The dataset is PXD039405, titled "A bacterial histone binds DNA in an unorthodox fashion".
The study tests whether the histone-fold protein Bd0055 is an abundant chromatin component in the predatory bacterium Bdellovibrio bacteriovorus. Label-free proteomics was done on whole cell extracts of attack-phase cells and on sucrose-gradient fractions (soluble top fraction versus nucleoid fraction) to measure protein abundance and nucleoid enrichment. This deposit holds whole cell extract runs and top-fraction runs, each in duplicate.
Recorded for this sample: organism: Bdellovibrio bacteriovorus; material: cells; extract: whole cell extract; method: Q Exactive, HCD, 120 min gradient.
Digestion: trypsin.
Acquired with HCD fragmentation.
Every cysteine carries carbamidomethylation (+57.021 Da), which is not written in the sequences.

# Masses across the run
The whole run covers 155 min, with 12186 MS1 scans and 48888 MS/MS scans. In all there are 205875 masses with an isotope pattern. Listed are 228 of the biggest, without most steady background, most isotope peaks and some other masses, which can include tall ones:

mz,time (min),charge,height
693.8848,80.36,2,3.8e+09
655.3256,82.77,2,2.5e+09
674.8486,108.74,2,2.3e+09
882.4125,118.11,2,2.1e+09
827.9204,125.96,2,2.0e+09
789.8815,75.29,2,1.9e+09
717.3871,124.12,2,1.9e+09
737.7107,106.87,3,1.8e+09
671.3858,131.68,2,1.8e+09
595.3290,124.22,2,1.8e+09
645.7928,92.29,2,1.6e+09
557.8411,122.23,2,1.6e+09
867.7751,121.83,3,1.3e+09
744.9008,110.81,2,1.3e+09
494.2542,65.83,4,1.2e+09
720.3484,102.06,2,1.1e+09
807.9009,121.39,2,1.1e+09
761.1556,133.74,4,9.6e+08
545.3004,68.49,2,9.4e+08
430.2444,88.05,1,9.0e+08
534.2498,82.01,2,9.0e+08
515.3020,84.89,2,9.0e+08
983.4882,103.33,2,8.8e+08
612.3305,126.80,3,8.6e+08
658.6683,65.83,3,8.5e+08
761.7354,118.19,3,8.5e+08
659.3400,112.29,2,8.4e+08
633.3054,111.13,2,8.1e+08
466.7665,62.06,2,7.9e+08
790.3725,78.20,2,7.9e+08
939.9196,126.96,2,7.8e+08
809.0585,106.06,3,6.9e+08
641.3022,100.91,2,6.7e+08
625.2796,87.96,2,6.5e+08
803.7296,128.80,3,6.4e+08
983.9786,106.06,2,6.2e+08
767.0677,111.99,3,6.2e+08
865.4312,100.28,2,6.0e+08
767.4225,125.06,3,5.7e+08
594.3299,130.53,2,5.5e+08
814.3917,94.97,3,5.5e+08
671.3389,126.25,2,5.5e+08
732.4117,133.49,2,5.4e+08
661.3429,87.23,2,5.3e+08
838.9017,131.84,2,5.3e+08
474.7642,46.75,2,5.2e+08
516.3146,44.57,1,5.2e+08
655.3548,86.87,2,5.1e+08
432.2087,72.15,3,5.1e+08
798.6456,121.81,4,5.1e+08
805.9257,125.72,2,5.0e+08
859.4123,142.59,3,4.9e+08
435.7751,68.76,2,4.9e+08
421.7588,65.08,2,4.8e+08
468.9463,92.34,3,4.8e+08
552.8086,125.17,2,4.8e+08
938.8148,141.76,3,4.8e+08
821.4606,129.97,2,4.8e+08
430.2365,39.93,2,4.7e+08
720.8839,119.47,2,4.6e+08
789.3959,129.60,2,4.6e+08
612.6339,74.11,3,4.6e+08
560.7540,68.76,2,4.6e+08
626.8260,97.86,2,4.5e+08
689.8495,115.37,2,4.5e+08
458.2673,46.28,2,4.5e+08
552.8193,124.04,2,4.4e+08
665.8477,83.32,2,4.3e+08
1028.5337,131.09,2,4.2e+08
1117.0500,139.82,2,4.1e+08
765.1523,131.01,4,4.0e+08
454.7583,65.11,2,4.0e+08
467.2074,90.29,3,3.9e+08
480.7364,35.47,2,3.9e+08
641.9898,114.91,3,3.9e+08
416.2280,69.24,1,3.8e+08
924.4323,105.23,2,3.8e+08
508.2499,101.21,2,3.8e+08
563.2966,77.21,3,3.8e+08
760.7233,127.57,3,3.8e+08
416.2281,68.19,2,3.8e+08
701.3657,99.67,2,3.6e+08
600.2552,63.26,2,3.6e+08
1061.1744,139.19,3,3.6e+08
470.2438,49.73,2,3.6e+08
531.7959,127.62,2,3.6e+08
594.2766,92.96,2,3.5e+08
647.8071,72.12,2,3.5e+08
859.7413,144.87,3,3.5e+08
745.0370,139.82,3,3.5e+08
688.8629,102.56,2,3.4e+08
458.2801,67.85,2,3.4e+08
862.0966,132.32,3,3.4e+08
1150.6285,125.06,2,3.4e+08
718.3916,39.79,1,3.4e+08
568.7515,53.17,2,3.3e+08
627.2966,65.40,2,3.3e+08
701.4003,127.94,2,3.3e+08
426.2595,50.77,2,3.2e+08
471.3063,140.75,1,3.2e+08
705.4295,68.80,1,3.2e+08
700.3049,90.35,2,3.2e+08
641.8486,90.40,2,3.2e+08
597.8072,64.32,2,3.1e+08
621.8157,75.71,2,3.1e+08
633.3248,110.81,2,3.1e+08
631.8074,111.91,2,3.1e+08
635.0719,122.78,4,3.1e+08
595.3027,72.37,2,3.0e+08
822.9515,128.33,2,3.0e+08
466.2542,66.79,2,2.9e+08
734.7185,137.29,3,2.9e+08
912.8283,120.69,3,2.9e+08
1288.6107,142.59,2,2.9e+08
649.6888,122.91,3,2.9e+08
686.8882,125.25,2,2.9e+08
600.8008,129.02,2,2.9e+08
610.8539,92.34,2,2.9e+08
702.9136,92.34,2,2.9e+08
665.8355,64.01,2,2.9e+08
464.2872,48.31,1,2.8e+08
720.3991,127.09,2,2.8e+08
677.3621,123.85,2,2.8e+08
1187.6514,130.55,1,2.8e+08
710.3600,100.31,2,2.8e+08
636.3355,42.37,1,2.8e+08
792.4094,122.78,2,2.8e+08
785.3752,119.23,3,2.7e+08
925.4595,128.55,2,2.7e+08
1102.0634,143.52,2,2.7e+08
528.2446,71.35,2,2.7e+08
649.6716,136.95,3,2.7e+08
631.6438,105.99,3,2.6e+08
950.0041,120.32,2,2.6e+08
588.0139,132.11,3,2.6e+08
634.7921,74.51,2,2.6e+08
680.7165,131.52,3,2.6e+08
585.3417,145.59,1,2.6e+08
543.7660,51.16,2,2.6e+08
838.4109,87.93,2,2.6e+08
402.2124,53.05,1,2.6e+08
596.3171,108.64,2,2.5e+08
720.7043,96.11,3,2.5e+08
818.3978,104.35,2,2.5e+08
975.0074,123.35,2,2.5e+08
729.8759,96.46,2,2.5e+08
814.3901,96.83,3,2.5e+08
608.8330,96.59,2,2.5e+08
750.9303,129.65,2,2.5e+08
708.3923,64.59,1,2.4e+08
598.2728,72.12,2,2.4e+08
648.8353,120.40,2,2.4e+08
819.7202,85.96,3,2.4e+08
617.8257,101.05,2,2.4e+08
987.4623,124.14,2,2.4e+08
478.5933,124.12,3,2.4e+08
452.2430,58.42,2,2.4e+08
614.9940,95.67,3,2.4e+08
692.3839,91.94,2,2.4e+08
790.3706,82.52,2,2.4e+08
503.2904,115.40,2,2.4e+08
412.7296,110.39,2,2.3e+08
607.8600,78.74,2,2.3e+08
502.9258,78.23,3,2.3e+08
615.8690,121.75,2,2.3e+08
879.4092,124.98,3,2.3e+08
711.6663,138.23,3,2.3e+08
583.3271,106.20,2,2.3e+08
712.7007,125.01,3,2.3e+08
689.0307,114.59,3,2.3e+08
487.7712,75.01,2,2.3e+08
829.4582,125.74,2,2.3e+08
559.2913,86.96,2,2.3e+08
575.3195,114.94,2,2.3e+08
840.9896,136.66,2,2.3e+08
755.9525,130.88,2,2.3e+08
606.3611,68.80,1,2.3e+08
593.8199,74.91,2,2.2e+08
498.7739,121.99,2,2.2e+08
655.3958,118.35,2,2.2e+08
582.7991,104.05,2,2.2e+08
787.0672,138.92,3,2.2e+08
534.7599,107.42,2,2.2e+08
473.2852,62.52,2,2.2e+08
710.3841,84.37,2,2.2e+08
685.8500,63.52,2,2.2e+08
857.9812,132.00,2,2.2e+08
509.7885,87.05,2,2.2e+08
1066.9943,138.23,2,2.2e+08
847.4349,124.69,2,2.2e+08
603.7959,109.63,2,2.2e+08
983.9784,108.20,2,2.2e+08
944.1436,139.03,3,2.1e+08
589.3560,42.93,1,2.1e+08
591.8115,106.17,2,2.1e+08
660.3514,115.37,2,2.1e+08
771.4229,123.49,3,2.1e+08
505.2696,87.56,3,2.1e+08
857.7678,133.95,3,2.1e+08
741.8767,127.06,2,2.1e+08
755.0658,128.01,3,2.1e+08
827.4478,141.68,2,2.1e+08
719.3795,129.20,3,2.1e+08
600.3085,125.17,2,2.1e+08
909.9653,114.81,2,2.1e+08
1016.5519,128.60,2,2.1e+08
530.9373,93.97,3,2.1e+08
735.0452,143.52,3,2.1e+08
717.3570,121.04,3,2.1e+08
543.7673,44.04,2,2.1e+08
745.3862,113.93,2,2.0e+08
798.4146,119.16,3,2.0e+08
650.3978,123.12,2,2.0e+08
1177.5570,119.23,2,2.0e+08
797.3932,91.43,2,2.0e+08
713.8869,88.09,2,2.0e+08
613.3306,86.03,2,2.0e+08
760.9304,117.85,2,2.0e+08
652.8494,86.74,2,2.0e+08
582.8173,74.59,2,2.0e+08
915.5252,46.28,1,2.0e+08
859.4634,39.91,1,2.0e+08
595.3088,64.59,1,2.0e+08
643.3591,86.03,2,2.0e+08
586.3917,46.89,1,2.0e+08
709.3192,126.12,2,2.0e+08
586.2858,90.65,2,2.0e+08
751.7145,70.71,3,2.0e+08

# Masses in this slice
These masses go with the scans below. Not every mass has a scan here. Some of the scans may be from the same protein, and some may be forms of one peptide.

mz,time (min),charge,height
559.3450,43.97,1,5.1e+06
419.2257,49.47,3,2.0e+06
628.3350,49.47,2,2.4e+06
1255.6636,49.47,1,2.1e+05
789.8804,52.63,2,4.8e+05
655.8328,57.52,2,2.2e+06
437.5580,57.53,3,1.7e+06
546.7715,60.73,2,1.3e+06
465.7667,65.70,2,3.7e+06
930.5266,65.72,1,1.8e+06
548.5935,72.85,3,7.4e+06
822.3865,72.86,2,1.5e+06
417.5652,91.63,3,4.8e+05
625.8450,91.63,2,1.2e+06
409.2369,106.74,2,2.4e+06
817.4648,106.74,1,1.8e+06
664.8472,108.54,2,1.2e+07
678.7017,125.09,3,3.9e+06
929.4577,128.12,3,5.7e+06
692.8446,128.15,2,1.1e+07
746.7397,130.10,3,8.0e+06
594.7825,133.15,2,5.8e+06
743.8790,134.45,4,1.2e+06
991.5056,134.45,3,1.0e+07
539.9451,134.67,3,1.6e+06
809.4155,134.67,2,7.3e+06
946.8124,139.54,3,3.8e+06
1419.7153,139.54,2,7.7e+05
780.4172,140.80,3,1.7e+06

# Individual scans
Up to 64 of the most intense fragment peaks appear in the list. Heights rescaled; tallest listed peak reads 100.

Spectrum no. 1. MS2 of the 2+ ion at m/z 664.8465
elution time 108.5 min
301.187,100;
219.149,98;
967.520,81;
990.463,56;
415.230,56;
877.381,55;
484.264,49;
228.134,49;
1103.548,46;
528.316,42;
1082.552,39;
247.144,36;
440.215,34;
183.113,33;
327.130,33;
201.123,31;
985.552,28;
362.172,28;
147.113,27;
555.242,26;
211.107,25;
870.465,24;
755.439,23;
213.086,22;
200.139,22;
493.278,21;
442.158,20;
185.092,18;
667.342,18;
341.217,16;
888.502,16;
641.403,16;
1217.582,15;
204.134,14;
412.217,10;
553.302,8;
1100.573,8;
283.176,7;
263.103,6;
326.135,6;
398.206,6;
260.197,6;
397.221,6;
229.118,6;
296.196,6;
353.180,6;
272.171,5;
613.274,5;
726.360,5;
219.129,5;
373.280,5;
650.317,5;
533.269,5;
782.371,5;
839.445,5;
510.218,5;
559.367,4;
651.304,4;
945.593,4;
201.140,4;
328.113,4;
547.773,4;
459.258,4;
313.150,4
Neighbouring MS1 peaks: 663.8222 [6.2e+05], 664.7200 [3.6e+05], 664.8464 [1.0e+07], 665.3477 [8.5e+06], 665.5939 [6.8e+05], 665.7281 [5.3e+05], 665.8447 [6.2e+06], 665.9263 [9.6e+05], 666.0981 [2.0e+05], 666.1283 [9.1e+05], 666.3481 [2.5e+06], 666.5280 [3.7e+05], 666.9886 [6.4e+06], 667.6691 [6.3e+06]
ID: VFDPDNIINPGK (confident, 99%)
Source protein: Oxidoreductase (Bd2890, Q6MJ93)
Peak assignments:
* 147.113 = y1
* 185.092 = internal DP-CO
* 200.139 = internal NI-CO
* 201.140 = internal NI-CO isotope
* 204.134 = y2
* 213.086 = internal DP
* 219.149 = a2
* 228.134 = internal NI
* 247.144 = b2
* 263.103 = internal FD
* 283.176 = y3-H2O
* 301.187 = y3
* 327.130 = internal PDN
* 328.113 = internal DPD
* 341.217 = internal NII
* 362.172 = b3
* 397.221 = y4-H2O
* 398.206 = y4-NH3
* 415.230 = y4
* 440.215 = internal PDNI
* 442.158 = internal DPDN
* 484.264 = y9 2+
* 528.316 = y5
* 533.269 = y10-NH3 2+
* 641.403 = y6
* 667.342 = internal PDNIIN
* 755.439 = y7
* 870.465 = y8
* 967.520 = y9
* 1082.552 = y10

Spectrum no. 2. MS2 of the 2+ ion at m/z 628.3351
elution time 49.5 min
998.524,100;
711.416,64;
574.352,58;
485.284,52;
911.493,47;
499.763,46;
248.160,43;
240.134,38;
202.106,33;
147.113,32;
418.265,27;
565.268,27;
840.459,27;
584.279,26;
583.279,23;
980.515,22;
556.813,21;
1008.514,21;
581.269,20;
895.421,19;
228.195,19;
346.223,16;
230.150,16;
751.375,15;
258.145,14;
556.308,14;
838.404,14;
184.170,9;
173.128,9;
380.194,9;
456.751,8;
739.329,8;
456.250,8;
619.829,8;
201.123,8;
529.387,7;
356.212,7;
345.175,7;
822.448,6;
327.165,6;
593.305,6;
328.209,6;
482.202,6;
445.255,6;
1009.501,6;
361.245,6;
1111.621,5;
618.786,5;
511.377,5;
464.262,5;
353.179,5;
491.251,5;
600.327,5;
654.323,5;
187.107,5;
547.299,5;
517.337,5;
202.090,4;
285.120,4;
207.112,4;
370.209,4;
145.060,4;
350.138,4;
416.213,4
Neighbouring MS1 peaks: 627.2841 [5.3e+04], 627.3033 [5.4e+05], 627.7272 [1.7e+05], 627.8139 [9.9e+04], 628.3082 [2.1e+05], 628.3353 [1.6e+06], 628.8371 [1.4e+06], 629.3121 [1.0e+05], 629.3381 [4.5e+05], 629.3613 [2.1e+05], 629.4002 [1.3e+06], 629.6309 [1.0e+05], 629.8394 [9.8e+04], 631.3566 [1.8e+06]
ID: GSISAEHGVGLTK (confident, 99%)
Source protein: Oxidoreductase (Bd2890, Q6MJ93)
Peak assignments:
* 145.060 = b2
* 147.113 = y1
* 173.128 = internal SI-CO
* 201.123 = internal SI
* 230.150 = a3
* 240.134 = b3-H2O
* 248.160 = y2
* 258.145 = b3
* 327.165 = b4-H2O
* 345.175 = b4
* 356.212 = y7 2+
* 361.245 = y3
* 416.213 = b5
* 418.265 = y4
* 456.250 = y9 2+
* 456.751 = y9 2+ isotope
* 491.251 = y10-NH3 2+
* 499.763 = y10 2+
* 517.337 = y5
* 547.299 = y11-H2O 2+
* 556.308 = y11 2+
* 574.352 = y6
* 619.829 = parent-NH3 2+
* 711.416 = y7
* 739.329 = b8
* 822.448 = y8-H2O
* 838.404 = b9
* 840.459 = y8
* 895.421 = b10
* 911.493 = y9
* 980.515 = y10-H2O
* 998.524 = y10
* 1008.514 = b11
* 1111.621 = y11

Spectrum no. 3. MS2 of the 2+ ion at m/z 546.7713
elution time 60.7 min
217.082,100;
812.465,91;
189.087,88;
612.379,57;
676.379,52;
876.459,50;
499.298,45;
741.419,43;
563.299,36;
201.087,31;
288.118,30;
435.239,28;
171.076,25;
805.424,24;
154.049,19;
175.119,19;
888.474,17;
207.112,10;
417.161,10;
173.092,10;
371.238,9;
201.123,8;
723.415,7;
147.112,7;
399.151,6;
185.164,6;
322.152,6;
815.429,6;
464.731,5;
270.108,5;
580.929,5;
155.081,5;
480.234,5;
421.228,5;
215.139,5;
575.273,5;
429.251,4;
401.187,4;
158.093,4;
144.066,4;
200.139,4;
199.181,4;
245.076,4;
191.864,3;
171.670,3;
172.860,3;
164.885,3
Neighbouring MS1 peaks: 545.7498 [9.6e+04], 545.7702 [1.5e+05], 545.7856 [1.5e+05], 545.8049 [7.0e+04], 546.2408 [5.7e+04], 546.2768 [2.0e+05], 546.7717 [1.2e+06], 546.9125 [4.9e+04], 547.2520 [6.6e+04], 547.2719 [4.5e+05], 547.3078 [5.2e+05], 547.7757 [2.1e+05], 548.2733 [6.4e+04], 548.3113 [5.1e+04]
ID: SEAEIQLM[Oxidation]R (confident, 99%)
Source protein: Oxidoreductase (Bd2890, Q6MJ93)
Peak assignments:
* 158.093 = y1-NH3
* 173.092 = internal EA-CO
* 175.119 = y1
* 189.087 = a2
* 201.087 = internal EA
* 217.082 = b2
* 270.108 = b3-H2O
* 288.118 = b3
* 322.152 = y2
* 371.238 = y3-CH4SO
* 399.151 = b4-H2O
* 417.161 = b4
* 435.239 = y3
* 499.298 = y4-CH4SO
* 563.299 = y4
* 612.379 = y5-CH4SO
* 676.379 = y5
* 741.419 = y6-CH4SO
* 805.424 = y6
* 812.465 = y7-CH4SO
* 876.459 = y7

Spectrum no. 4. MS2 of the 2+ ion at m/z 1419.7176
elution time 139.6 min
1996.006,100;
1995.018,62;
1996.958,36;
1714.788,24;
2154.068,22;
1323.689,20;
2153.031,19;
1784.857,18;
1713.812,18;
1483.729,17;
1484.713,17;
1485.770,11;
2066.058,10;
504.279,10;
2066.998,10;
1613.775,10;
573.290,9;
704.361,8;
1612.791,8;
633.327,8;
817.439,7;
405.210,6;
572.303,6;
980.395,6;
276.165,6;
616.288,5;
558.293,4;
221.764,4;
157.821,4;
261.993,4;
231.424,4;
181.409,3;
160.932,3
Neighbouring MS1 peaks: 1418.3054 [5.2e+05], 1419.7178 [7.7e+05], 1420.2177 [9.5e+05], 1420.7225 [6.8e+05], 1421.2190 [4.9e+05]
ID: VLDSTGLSAPLATECPFYVLAEVETR (confident, 99%)
Source protein: Oxidoreductase (Bd2890, Q6MJ93)
Peak assignments:
* 276.165 = y2
* 405.210 = y3
* 504.279 = y4
* 573.290 = b6
* 616.288 = y5-NH3
* 633.327 = y5
* 704.361 = y6
* 817.439 = y7
* 1323.689 = y11
* 1483.729 = y12
* 1612.791 = b16
* 1713.812 = y14
* 1784.857 = y15
* 1995.018 = y17
* 1996.006 = y17 isotope
* 2066.058 = y18
* 2153.031 = y19

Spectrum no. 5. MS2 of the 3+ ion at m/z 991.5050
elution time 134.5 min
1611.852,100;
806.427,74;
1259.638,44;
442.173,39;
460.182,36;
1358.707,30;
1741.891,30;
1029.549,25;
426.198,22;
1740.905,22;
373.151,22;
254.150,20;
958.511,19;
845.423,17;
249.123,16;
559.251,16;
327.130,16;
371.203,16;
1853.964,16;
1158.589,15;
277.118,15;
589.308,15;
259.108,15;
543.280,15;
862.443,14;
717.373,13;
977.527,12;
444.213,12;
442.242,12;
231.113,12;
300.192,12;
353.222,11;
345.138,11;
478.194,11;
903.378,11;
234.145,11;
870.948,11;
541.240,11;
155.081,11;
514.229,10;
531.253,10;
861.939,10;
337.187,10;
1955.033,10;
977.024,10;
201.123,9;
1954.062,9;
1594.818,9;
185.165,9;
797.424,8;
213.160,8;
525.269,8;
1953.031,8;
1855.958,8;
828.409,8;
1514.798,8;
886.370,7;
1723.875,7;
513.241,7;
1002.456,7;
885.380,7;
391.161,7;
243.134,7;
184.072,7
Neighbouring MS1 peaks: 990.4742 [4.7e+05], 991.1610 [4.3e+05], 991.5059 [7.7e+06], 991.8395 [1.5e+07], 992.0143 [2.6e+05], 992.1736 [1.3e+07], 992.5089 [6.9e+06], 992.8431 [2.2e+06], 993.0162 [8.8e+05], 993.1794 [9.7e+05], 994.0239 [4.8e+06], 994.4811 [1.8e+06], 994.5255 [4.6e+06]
ID: EFNSVDQTVVIEPGVVTEALQQFAHSK (confident, 99%)
Source protein: Oxidoreductase (Bd2890, Q6MJ93)
Peak assignments:
* 155.081 = internal PG
* 185.165 = internal VI-CO
* 201.123 = internal TV
* 213.160 = internal VI
* 234.145 = y2
* 243.134 = internal IE
* 249.123 = a2
* 254.150 = internal PGV
* 259.108 = b2-H2O
* 277.118 = b2
* 300.192 = internal TVV
* 327.130 = internal DQT-H2O
* 345.138 = internal DQT
* 371.203 = y3
* 373.151 = b3-H2O
* 391.161 = b3
* 442.242 = y4
* 460.182 = b4-H2O
* 478.194 = b4
* 559.251 = b5-H2O
* 589.308 = y5
* 717.373 = y6
* 797.424 = y15-H2O 2+
* 806.427 = y15 2+
* 845.423 = y7
* 861.939 = y16-H2O 2+
* 862.443 = y16-NH3 2+
* 870.948 = y16 2+
* 903.378 = b8-H2O
* 958.511 = y8
* 977.024 = y18 2+
* 977.527 = y18 2+ isotope
* 1002.456 = b9-H2O
* 1029.549 = y9
* 1158.589 = y10
* 1259.638 = y11
* 1358.707 = y12
* 1514.798 = y14
* 1594.818 = y15-NH3
* 1611.852 = y15
* 1723.875 = y16-NH3
* 1740.905 = y16
* 1853.964 = y17
* 1953.031 = y18

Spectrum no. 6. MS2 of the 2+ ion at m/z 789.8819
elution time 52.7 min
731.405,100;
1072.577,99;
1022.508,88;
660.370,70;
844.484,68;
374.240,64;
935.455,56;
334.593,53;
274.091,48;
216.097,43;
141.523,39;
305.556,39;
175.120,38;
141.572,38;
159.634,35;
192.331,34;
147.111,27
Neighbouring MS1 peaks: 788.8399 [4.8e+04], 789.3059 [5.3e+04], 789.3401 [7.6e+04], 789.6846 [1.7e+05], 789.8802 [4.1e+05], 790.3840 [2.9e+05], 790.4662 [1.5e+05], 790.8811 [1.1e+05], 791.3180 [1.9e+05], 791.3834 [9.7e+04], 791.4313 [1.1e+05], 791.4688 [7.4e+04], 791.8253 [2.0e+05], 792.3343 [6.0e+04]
ID: GSSQM[Oxidation]GGNIATNAGGIK (probable, 90%)
Source protein: Oxidoreductase (Bd2890, Q6MJ93)
Peak assignments:
* 147.111 = y1
* 216.097 = internal SQ
* 374.240 = y4
* 660.370 = y7
* 731.405 = y8
* 844.484 = y9
* 1072.577 = y12

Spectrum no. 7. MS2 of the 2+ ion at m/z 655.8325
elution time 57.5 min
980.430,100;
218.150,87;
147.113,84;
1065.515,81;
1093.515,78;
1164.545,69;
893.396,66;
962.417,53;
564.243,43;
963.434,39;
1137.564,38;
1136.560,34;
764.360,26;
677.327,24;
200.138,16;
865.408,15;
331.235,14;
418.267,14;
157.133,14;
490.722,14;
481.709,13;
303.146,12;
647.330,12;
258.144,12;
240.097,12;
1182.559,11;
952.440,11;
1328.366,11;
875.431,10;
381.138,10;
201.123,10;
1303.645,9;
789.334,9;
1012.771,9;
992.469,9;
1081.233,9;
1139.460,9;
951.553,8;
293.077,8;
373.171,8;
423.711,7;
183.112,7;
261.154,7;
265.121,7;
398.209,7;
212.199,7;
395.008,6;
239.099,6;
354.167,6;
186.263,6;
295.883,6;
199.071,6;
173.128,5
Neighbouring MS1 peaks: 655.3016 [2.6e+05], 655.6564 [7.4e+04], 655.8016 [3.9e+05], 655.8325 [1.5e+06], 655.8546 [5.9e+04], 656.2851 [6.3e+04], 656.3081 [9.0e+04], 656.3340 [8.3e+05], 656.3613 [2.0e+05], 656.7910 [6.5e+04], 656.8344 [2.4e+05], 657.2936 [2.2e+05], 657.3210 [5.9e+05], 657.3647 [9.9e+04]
ID: YREDISESLAK (confident, 99%)
Source protein: Oxidoreductase (Bd2890, Q6MJ93)
Peak assignments:
* 147.113 = y1
* 200.138 = y2-H2O
* 201.123 = y2-NH3
* 218.150 = y2
* 303.146 = b2-NH3
* 331.235 = y3
* 418.267 = y4
* 481.709 = b8-H2O 2+
* 490.722 = b8 2+
* 564.243 = b4
* 647.330 = parent-NH3 2+
* 677.327 = b5
* 764.360 = b6
* 865.408 = a7
* 893.396 = b7
* 952.440 = a8
* 962.417 = b8-H2O
* 980.430 = b8
* 1093.515 = b9
* 1136.560 = a10
* 1137.564 = a10 isotope
* 1164.545 = b10

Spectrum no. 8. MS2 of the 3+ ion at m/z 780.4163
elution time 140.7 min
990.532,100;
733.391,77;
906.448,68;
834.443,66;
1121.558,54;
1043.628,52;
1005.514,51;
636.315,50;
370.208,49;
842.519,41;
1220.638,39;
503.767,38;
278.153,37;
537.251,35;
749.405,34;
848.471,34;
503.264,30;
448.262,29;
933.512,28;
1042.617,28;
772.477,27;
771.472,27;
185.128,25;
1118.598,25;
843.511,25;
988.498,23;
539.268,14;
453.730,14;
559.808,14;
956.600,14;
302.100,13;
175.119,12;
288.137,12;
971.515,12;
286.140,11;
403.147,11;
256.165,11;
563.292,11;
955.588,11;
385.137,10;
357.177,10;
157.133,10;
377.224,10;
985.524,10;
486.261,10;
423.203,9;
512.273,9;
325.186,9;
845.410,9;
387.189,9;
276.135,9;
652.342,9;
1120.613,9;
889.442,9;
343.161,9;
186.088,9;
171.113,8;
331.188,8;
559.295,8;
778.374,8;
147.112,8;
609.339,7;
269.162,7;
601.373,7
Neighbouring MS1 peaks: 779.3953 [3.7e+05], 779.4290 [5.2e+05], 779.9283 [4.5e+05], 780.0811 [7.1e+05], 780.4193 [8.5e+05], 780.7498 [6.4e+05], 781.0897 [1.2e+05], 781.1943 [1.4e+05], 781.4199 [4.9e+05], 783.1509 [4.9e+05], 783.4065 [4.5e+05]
ID: LAANPPPMNVLVMGVTGLDAVMK picked at isotope +1 (confident, 99%)
Source protein: Oxidoreductase (Bd2890, Q6MJ93)
Peak assignments:
* 147.112 = y1
* 157.133 = a2
* 171.113 = internal GL
* 185.128 = b2
* 186.088 = internal AN
* 256.165 = b3
* 278.153 = y2
* 286.140 = internal GLD
* 288.137 = internal VMG
* 357.177 = internal GLDA
* 370.208 = b4
* 377.224 = y3
* 387.189 = internal TGLD
* 423.203 = internal PPPM
* 448.262 = y4
* 537.251 = internal PPPMN
* 539.268 = internal PPMNV
* 563.292 = y5
* 636.315 = internal PPPMNV
* 733.391 = y7
* 834.443 = y8
* 906.448 = b9
* 933.512 = y9
* 988.498 = b10-NH3
* 990.532 = y10
* 1005.514 = b10
* 1118.598 = b11
* 1121.558 = y11
* 1220.638 = y12

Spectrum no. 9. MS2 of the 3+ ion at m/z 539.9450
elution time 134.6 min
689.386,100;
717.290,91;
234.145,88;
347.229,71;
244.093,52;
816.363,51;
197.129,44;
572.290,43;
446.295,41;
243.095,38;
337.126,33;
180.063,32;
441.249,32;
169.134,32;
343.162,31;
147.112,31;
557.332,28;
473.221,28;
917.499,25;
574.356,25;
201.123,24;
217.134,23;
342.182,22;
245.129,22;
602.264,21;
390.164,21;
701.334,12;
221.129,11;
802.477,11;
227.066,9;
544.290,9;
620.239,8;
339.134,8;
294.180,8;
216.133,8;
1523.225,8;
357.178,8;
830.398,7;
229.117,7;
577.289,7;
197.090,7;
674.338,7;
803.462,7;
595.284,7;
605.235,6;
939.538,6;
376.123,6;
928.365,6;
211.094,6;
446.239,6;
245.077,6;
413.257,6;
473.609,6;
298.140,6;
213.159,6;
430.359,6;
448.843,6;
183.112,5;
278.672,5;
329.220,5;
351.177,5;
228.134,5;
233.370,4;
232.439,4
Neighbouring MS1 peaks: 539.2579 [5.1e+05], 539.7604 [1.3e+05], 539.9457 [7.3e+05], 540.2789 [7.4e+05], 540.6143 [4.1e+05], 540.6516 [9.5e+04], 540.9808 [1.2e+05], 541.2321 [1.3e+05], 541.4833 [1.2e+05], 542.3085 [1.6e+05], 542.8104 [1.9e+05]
ID: VPPFMEDLDQVLSK (confident, 99%)
Source protein: Oxidoreductase (Bd2890, Q6MJ93)
Peak assignments:
* 147.112 = y1
* 169.134 = a2
* 183.112 = internal LS-H2O
* 197.129 = b2
* 201.123 = internal LS
* 213.159 = internal VL
* 216.133 = y2-H2O
* 217.134 = internal PF-CO
* 227.066 = internal ED-H2O
* 228.134 = internal QV
* 229.117 = internal DL
* 234.145 = y2
* 244.093 = internal DQ
* 245.077 = internal ED
* 245.129 = internal PF
* 278.672 = y5-H2O 2+
* 294.180 = b3
* 329.220 = y3-H2O
* 342.182 = internal PPF
* 343.162 = internal DQV
* 347.229 = y3
* 357.178 = internal LDQ
* 413.257 = a4
* 441.249 = b4
* 446.295 = y4
* 473.221 = internal PPFM
* 557.332 = y5-NH3
* 572.290 = b5
* 574.356 = y5
* 602.264 = internal PPFME
* 620.239 = internal PFMED
* 689.386 = y6
* 701.334 = b6
* 717.290 = internal PPFMED
* 802.477 = y7
* 816.363 = b7
* 917.499 = y8

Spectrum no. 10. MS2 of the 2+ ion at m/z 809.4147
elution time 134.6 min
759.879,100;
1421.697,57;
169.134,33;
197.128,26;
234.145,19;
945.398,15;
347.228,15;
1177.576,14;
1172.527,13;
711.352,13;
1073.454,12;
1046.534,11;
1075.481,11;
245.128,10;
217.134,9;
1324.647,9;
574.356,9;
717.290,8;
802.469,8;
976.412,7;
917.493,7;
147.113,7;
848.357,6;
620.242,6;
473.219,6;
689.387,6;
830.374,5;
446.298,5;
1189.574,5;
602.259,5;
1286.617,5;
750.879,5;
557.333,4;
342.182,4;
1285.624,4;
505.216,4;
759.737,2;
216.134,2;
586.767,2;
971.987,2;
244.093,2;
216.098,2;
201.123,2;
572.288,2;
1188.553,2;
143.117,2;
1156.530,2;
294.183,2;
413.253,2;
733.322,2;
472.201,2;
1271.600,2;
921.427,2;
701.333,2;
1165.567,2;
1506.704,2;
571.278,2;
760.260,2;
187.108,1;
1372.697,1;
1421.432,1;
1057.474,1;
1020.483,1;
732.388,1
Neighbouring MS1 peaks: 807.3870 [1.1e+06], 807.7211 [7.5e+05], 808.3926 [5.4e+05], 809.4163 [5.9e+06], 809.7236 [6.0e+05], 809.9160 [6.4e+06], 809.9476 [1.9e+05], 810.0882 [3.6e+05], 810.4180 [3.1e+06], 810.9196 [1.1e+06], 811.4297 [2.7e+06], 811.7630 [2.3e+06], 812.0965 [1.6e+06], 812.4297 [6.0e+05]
The same neutral mass as scan 9, in a different charge state and at about the same time. The peaks in common include scan 9's y1, y2, y3, y4, y5, y6, y7 and y8.
ID: VPPFMEDLDQVLSK (confident, 99%)
Source protein: Oxidoreductase (Bd2890, Q6MJ93)
Peak assignments:
* 147.113 = y1
* 169.134 = a2
* 197.128 = b2
* 201.123 = internal LS
* 216.098 = internal DQ-CO
* 216.134 = y2-H2O
* 217.134 = internal PF-CO
* 234.145 = y2
* 244.093 = internal DQ
* 245.128 = internal PF
* 294.183 = b3
* 342.182 = internal PPF
* 347.228 = y3
* 446.298 = y4
* 472.201 = internal DLDQ
* 473.219 = internal PPFM
* 557.333 = y5-NH3
* 572.288 = b5
* 574.356 = y5
* 620.242 = internal PFMED
* 689.387 = y6
* 701.333 = b6
* 711.352 = y12 2+
* 717.290 = internal PPFMED
* 733.322 = internal PFMEDL
* 750.879 = y13-H2O 2+
* 759.879 = y13 2+
* 802.469 = y7
* 917.493 = y8
* 1046.534 = y9
* 1172.527 = b10
* 1177.576 = y10
* 1271.600 = b11
* 1324.647 = y11
* 1421.697 = y12

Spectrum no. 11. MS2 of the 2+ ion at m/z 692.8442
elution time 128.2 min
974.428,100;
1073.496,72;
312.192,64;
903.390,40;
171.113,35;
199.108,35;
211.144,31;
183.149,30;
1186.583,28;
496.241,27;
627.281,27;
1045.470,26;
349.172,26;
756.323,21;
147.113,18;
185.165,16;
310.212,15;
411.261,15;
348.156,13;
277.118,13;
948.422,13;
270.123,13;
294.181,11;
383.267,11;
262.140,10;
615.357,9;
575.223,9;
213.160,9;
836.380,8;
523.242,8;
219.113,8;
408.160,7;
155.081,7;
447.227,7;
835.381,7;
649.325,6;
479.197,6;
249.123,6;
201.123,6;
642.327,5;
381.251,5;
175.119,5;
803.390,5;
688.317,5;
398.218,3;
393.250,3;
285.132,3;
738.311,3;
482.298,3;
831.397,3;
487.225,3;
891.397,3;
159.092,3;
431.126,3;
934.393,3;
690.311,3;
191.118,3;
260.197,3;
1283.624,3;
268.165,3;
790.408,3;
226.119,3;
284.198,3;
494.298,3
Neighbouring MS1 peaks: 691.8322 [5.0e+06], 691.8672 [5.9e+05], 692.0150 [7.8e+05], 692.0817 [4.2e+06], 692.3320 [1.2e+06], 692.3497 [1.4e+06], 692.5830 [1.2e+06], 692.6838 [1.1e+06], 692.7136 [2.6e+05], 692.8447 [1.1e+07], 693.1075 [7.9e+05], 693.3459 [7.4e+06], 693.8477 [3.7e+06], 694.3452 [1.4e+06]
ID: TPLVAFEMFSDK (confident, 99%)
Source protein: Oxidoreductase (Bd2890, Q6MJ93)
Peak assignments:
* 147.113 = y1
* 171.113 = a2
* 183.149 = internal PL-CO
* 185.165 = internal LV-CO
* 191.118 = internal AF-CO
* 199.108 = b2
* 211.144 = internal PL
* 213.160 = internal LV
* 219.113 = internal AF
* 249.123 = internal FE-CO
* 262.140 = y2
* 277.118 = internal FE
* 284.198 = a3
* 294.181 = b3-H2O
* 310.212 = internal PLV
* 312.192 = b3
* 348.156 = internal AFE
* 349.172 = y3
* 381.251 = internal PLVA
* 383.267 = a4
* 393.250 = b4-H2O
* 408.160 = internal FEM
* 411.261 = b4
* 447.227 = internal VAFE
* 479.197 = internal AFEM
* 482.298 = b5
* 496.241 = y4
* 627.281 = y5
* 642.327 = y11 2+
* 738.311 = y6-H2O
* 756.323 = y6
* 903.390 = y7
* 974.428 = y8
* 1073.496 = y9
* 1186.583 = y10
* 1283.624 = y11

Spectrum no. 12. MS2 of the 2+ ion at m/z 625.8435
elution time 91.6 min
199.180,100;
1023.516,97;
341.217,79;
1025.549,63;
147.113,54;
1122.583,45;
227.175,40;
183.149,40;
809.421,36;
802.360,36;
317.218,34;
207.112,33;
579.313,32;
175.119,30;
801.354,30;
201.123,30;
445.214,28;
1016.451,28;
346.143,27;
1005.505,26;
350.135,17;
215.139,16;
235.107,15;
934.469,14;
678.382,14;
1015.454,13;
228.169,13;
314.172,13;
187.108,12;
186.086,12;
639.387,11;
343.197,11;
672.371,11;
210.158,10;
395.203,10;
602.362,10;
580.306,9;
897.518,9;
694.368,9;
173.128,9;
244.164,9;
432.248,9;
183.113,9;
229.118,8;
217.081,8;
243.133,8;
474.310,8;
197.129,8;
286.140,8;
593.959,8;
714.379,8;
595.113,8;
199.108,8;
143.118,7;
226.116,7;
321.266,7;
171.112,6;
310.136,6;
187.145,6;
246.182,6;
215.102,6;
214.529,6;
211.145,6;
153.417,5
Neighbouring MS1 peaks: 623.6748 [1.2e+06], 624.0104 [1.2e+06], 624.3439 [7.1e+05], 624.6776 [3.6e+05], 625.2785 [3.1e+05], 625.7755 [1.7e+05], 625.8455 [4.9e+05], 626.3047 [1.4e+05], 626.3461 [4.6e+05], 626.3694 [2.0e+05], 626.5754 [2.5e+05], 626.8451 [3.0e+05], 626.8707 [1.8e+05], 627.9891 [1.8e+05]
ID: KVDVMVFDAVK (confident, 99%)
Source protein: Oxidoreductase (Bd2890, Q6MJ93)
Peak assignments:
* 147.113 = y1
* 210.158 = b2-H2O
* 211.145 = b2-NH3
* 228.169 = b2
* 246.182 = y2
* 286.140 = internal DAV
* 314.172 = internal VDV
* 317.218 = y3
* 343.197 = b3
* 346.143 = internal DVM
* 432.248 = y4
* 445.214 = internal VDVM
* 579.313 = y5
* 672.371 = b6
* 678.382 = y6
* 809.421 = y7
* 934.469 = b8
* 1005.505 = b9
* 1023.516 = y9
* 1122.583 = y10

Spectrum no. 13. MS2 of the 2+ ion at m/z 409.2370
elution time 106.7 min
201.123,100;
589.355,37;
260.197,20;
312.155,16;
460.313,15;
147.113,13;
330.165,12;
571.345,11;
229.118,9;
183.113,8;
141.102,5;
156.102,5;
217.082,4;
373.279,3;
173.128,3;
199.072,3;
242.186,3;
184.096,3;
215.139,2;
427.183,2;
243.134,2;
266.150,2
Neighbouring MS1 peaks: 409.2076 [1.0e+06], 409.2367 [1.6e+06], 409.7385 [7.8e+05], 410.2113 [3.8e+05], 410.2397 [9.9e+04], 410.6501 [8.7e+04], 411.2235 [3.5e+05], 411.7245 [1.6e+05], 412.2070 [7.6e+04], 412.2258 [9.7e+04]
ID: DLESILK (probable, 95%)
Source protein: Oxidoreductase (Bd2890, Q6MJ93)
Peak assignments:
* 147.113 = y1
* 199.072 = internal ES-H2O
* 201.123 = a2
* 215.139 = internal LE-CO
* 217.082 = internal ES
* 229.118 = b2
* 242.186 = y2-H2O
* 243.134 = internal LE
* 260.197 = y2
* 330.165 = a3
* 373.279 = y3
* 427.183 = b4-H2O
* 460.313 = y4
* 571.345 = y5-H2O
* 589.355 = y5

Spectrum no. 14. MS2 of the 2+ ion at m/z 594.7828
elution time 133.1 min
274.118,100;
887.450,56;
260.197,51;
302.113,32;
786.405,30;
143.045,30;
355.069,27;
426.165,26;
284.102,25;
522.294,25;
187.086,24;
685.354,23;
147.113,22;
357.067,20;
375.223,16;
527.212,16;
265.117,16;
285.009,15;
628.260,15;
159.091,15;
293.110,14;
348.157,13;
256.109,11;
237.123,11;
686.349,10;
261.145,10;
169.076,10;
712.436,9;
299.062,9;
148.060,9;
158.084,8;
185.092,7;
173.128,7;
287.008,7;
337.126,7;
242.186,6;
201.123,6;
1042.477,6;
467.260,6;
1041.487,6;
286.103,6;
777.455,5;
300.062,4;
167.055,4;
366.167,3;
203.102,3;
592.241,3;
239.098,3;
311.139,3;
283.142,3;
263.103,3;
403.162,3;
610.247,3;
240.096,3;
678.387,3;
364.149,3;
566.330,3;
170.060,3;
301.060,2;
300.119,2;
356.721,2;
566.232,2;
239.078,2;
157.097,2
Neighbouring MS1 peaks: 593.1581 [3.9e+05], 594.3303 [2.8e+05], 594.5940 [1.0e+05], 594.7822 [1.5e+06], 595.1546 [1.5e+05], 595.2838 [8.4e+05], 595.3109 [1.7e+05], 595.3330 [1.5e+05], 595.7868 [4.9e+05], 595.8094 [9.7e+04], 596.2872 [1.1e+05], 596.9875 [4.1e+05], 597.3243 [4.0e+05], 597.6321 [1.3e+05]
ID: DWTTYFDIK (confident, 99%)
Source protein: Oxidoreductase (Bd2890, Q6MJ93)
Peak assignments:
* 147.113 = y1
* 159.091 = W immonium
* 185.092 = internal TT-H2O
* 203.102 = internal TT
* 237.123 = internal TY-CO
* 242.186 = y2-H2O
* 260.197 = y2
* 263.103 = internal FD
* 265.117 = internal TY
* 274.118 = a2
* 283.142 = internal YF-CO
* 284.102 = b2-H2O
* 302.113 = b2
* 311.139 = internal YF
* 348.157 = internal TTY-H2O
* 366.167 = internal TTY
* 375.223 = y3
* 403.162 = b3
* 426.165 = internal YFD
* 522.294 = y4
* 527.212 = internal TYFD
* 685.354 = y5
* 786.405 = y6
* 887.450 = y7

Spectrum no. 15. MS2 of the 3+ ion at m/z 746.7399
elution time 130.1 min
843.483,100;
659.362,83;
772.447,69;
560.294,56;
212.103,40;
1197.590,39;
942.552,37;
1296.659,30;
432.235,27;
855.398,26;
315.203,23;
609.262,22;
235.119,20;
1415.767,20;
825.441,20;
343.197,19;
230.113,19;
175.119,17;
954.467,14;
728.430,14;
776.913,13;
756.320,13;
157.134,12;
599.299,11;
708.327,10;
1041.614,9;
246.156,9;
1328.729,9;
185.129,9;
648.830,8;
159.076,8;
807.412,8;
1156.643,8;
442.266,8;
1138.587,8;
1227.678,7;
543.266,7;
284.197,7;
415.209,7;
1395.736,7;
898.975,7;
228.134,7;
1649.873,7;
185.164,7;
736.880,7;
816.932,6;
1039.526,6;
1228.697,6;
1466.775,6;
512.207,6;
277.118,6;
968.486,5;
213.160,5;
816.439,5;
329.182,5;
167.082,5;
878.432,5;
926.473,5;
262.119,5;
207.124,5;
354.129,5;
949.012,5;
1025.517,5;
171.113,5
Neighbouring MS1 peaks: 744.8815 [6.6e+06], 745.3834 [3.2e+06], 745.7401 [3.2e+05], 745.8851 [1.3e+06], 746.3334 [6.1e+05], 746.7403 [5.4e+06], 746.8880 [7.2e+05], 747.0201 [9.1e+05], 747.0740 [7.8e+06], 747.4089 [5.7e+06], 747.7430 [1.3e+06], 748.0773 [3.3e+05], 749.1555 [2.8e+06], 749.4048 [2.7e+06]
ID: ASAIVFPHSTADVVALVQWAR (confident, 99%)
Source protein: Oxidoreductase (Bd2890, Q6MJ93)
Peak assignments:
* 157.134 = internal AI-CO
* 159.076 = b2
* 171.113 = internal VA
* 175.119 = y1
* 185.129 = internal AI
* 185.164 = internal IV-CO
* 207.124 = internal PH-CO
* 212.103 = b3-H2O
* 213.160 = internal IV
* 228.134 = internal VQ
* 230.113 = b3
* 235.119 = internal PH
* 246.156 = y2
* 284.197 = internal AIV
* 315.203 = a4
* 343.197 = b4
* 415.209 = y3-NH3
* 432.235 = y3
* 442.266 = b5
* 543.266 = y4-NH3
* 560.294 = y4
* 599.299 = b12 2+
* 609.262 = internal PHSTAD
* 648.830 = b13 2+
* 659.362 = y5
* 772.447 = y6
* 776.913 = y14 2+
* 816.439 = y15-H2O 2+
* 816.932 = y15-NH3 2+
* 825.441 = y15 2+
* 843.483 = y7
* 898.975 = y16 2+
* 942.552 = y8
* 1041.614 = y9
* 1156.643 = y10
* 1197.590 = b12
* 1227.678 = y11
* 1296.659 = b13
* 1328.729 = y12
* 1395.736 = b14
* 1415.767 = y13
* 1466.775 = b15
* 1649.873 = y15

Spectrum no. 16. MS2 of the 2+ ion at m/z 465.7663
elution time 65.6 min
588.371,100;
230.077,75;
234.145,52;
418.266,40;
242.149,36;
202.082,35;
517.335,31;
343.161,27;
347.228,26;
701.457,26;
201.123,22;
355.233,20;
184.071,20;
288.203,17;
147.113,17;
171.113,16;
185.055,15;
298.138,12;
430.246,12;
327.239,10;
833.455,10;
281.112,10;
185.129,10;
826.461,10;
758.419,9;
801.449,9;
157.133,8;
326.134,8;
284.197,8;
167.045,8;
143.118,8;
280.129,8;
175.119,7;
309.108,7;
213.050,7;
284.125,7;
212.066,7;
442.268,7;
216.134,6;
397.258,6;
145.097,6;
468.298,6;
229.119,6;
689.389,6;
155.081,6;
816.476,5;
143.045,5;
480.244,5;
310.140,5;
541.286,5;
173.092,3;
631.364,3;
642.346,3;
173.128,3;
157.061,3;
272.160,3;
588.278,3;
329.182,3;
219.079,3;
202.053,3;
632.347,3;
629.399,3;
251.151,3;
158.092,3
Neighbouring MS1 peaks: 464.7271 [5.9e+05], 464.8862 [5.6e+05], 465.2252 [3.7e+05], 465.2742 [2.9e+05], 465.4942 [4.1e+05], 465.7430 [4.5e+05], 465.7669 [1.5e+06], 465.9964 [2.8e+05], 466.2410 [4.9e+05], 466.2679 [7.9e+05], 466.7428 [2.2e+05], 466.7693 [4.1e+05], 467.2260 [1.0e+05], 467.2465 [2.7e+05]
ID: NDIAVAISK (confident, 99%)
Source protein: Oxidoreductase (Bd2890, Q6MJ93)
Peak assignments:
* 143.118 = internal AV-CO
* 147.113 = y1
* 157.133 = internal IA-CO
* 171.113 = internal AV
* 185.129 = internal IA
* 201.123 = y4-NH3 2+
* 202.082 = a2
* 212.066 = b2-H2O
* 213.050 = b2-NH3
* 216.134 = y2-H2O
* 229.119 = internal DI
* 230.077 = b2
* 234.145 = y2
* 242.149 = internal AVA
* 272.160 = internal AIS
* 284.197 = internal IAV
* 326.134 = b3-NH3
* 343.161 = b3
* 347.228 = y3
* 355.233 = internal IAVA
* 418.266 = y4
* 517.335 = y5
* 588.371 = y6
* 701.457 = y7
* 816.476 = y8

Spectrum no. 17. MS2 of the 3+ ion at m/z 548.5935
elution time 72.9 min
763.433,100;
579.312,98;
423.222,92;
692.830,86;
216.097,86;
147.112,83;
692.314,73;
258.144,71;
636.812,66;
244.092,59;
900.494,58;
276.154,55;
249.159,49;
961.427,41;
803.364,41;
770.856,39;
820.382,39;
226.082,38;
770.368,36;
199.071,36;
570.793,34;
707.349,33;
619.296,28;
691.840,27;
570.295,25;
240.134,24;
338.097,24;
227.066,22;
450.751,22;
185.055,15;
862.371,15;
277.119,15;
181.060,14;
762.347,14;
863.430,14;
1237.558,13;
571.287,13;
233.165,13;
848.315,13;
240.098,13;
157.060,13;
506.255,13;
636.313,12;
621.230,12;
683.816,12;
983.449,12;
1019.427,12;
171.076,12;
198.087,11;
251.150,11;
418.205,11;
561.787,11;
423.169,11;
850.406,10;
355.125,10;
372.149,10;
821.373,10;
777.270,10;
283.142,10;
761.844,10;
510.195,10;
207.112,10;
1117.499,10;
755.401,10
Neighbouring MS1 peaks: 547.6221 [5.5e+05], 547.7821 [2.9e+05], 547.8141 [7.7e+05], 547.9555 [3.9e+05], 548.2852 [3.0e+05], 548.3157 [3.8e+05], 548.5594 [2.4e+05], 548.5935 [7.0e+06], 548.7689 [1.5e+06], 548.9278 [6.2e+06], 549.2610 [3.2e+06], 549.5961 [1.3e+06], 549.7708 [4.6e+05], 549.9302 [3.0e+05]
ID: NEQDQEHALGVFEK (confident, 99%)
Source protein: Oxidoreductase (Bd2890, Q6MJ93)
Peak assignments:
* 147.112 = y1
* 216.097 = a2
* 226.082 = b2-H2O
* 227.066 = b2-NH3
* 244.092 = b2
* 258.144 = y2-H2O
* 276.154 = y2
* 277.119 = internal FE
* 355.125 = b3-NH3
* 372.149 = b3
* 423.222 = y3
* 450.751 = y8 2+
* 510.195 = internal DQEH
* 570.295 = y10-H2O 2+
* 570.793 = y10-H2O 2+ isotope
* 579.312 = y5
* 636.812 = y11 2+
* 691.840 = y12-H2O 2+
* 763.433 = y7
* 900.494 = y8

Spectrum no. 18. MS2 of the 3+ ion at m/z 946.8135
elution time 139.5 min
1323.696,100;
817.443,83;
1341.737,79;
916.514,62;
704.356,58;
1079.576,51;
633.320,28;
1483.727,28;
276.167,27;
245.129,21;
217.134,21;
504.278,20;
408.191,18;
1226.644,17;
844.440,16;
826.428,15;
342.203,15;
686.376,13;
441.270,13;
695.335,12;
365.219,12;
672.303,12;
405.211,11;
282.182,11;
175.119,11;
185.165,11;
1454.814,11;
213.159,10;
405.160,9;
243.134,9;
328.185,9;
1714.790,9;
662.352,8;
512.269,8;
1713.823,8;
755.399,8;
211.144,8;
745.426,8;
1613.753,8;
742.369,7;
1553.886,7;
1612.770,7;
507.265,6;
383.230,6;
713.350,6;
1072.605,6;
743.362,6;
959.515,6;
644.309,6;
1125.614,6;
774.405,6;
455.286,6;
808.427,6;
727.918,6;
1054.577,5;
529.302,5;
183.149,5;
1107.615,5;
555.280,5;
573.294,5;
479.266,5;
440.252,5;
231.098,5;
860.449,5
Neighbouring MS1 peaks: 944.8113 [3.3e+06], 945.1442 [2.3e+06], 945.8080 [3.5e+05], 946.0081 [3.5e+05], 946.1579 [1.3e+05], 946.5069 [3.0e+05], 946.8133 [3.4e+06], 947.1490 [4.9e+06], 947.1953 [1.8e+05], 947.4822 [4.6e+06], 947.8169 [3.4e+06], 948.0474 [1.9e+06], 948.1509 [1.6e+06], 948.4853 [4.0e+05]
The same neutral mass as scan 4, at another charge and at about the same time. The peaks in common include scan 4's y3, y4, y5, y6, y7, y11, y12 and y14.
ID: VLDSTGLSAPLATECPFYVLAEVETR (confident, 99%)
Source protein: Oxidoreductase (Bd2890, Q6MJ93)
Peak assignments:
* 175.119 = y1
* 183.149 = internal PL-CO
* 185.165 = a2
* 211.144 = internal PL
* 213.159 = b2
* 217.134 = internal PF-CO
* 231.098 = internal TE
* 245.129 = internal PF
* 276.167 = y2
* 282.182 = internal APL
* 328.185 = b3
* 383.230 = internal PLAT
* 405.160 = internal CPF
* 405.211 = y3
* 408.191 = internal PFY
* 504.278 = y4
* 507.265 = internal PFYV
* 512.269 = internal PLATE
* 555.280 = b6-H2O
* 573.294 = b6
* 633.320 = y5
* 662.352 = y11 2+
* 672.303 = internal PLATEC
* 686.376 = b7
* 704.356 = y6
* 742.369 = y12 2+
* 755.399 = b8-H2O
* 817.443 = y7
* 826.428 = b9-H2O
* 844.440 = b9
* 916.514 = y8
* 1054.577 = b11
* 1079.576 = y9
* 1107.615 = b12-H2O
* 1125.614 = b12
* 1323.696 = y11
* 1483.727 = y12
* 1612.770 = b16
* 1713.823 = y14

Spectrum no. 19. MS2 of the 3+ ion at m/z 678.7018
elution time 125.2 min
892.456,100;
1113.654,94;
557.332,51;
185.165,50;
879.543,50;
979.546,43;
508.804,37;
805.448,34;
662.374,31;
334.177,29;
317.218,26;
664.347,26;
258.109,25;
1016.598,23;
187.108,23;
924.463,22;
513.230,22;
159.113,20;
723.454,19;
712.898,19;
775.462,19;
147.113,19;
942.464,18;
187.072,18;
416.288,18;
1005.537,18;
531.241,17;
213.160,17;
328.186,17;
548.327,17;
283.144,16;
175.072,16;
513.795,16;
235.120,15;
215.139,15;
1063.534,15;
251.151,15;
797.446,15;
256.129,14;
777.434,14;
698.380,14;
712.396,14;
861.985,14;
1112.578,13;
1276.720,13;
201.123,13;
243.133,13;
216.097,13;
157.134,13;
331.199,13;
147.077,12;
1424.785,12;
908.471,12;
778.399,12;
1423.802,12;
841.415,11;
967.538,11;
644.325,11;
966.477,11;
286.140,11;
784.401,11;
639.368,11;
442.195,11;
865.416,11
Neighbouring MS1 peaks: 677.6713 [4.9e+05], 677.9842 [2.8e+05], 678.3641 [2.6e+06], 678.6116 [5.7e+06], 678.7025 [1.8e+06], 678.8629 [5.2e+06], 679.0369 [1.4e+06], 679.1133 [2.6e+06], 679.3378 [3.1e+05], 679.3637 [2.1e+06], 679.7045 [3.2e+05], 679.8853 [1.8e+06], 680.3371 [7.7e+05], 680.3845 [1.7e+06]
ID: HLFIGSEGTLGFITEATIK (confident, 99%)
Source protein: Oxidoreductase (Bd2890, Q6MJ93)
Peak assignments:
* 147.113 = y1
* 251.151 = b2
* 328.186 = b6 2+
* 662.374 = y6
* 775.462 = y7
* 784.401 = b7
* 841.415 = b8
* 924.463 = b9-H2O
* 942.464 = b9
* 979.546 = y9
* 1112.578 = b11
Likely interfering peptide: SSVDAALESGAISVFYPHGVGHLVGLK, charge 4, m/z 678.36; its peaks: b2 175.072, y3 317.218, y4 416.288, b6 531.241, b7 644.325, y7 723.454, y9 879.543, y10 1016.598, y11 1113.654, y12 1276.720

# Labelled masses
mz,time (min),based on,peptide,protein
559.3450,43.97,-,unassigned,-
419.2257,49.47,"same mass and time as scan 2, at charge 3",GSISAEHGVGLTK,Oxidoreductase (Q6MJ93)
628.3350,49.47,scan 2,GSISAEHGVGLTK,Oxidoreductase (Q6MJ93)
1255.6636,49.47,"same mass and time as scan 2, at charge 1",GSISAEHGVGLTK,Oxidoreductase (Q6MJ93)
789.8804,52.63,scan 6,GSSQM[Oxidation]GGNIATNAGGIK,Oxidoreductase (Q6MJ93)
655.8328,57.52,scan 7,YREDISESLAK,Oxidoreductase (Q6MJ93)
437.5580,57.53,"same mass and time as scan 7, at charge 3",YREDISESLAK,Oxidoreductase (Q6MJ93)
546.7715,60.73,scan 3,SEAEIQLM[Oxidation]R,Oxidoreductase (Q6MJ93)
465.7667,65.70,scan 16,NDIAVAISK,Oxidoreductase (Q6MJ93)
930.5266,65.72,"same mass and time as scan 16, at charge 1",NDIAVAISK,Oxidoreductase (Q6MJ93)
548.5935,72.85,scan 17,NEQDQEHALGVFEK,Oxidoreductase (Q6MJ93)
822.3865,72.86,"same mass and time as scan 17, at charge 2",NEQDQEHALGVFEK,Oxidoreductase (Q6MJ93)
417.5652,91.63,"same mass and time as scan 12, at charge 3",KVDVMVFDAVK,Oxidoreductase (Q6MJ93)
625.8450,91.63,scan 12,KVDVMVFDAVK,Oxidoreductase (Q6MJ93)
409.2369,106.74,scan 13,DLESILK,Oxidoreductase (Q6MJ93)
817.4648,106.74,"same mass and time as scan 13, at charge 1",DLESILK,Oxidoreductase (Q6MJ93)
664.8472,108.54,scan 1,VFDPDNIINPGK,Oxidoreductase (Q6MJ93)
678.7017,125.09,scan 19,HLFIGSEGTLGFITEATIK,Oxidoreductase (Q6MJ93)
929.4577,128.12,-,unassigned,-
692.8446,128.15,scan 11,TPLVAFEMFSDK,Oxidoreductase (Q6MJ93)
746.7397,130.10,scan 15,ASAIVFPHSTADVVALVQWAR,Oxidoreductase (Q6MJ93)
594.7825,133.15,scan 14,DWTTYFDIK,Oxidoreductase (Q6MJ93)
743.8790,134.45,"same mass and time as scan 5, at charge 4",EFNSVDQTVVIEPGVVTEALQQFAHSK,Oxidoreductase (Q6MJ93)
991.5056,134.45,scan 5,EFNSVDQTVVIEPGVVTEALQQFAHSK,Oxidoreductase (Q6MJ93)
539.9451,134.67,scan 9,VPPFMEDLDQVLSK,Oxidoreductase (Q6MJ93)
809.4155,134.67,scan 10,VPPFMEDLDQVLSK,Oxidoreductase (Q6MJ93)
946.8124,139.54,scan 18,VLDSTGLSAPLATECPFYVLAEVETR,Oxidoreductase (Q6MJ93)
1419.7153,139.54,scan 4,VLDSTGLSAPLATECPFYVLAEVETR,Oxidoreductase (Q6MJ93)
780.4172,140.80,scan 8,LAANPPPMNVLVMGVTGLDAVMK picked at isotope +1,Oxidoreductase (Q6MJ93)

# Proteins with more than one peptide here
- Scans 1, 2, 3, 4, 5, 6, 7, 8, 9, 10, 11, 12, 13, 14, 15, 16, 17, 18 and 19: 17 peptides of Oxidoreductase (Bd2890, Q6MJ93). These scans cover residues 8-14, 31-60, 98-124, 136-152, 193-234, 243-254, 259-298, 323-333, 339-361, 400-410, 414-426, 435-443 and 448-459 of its 461 residues.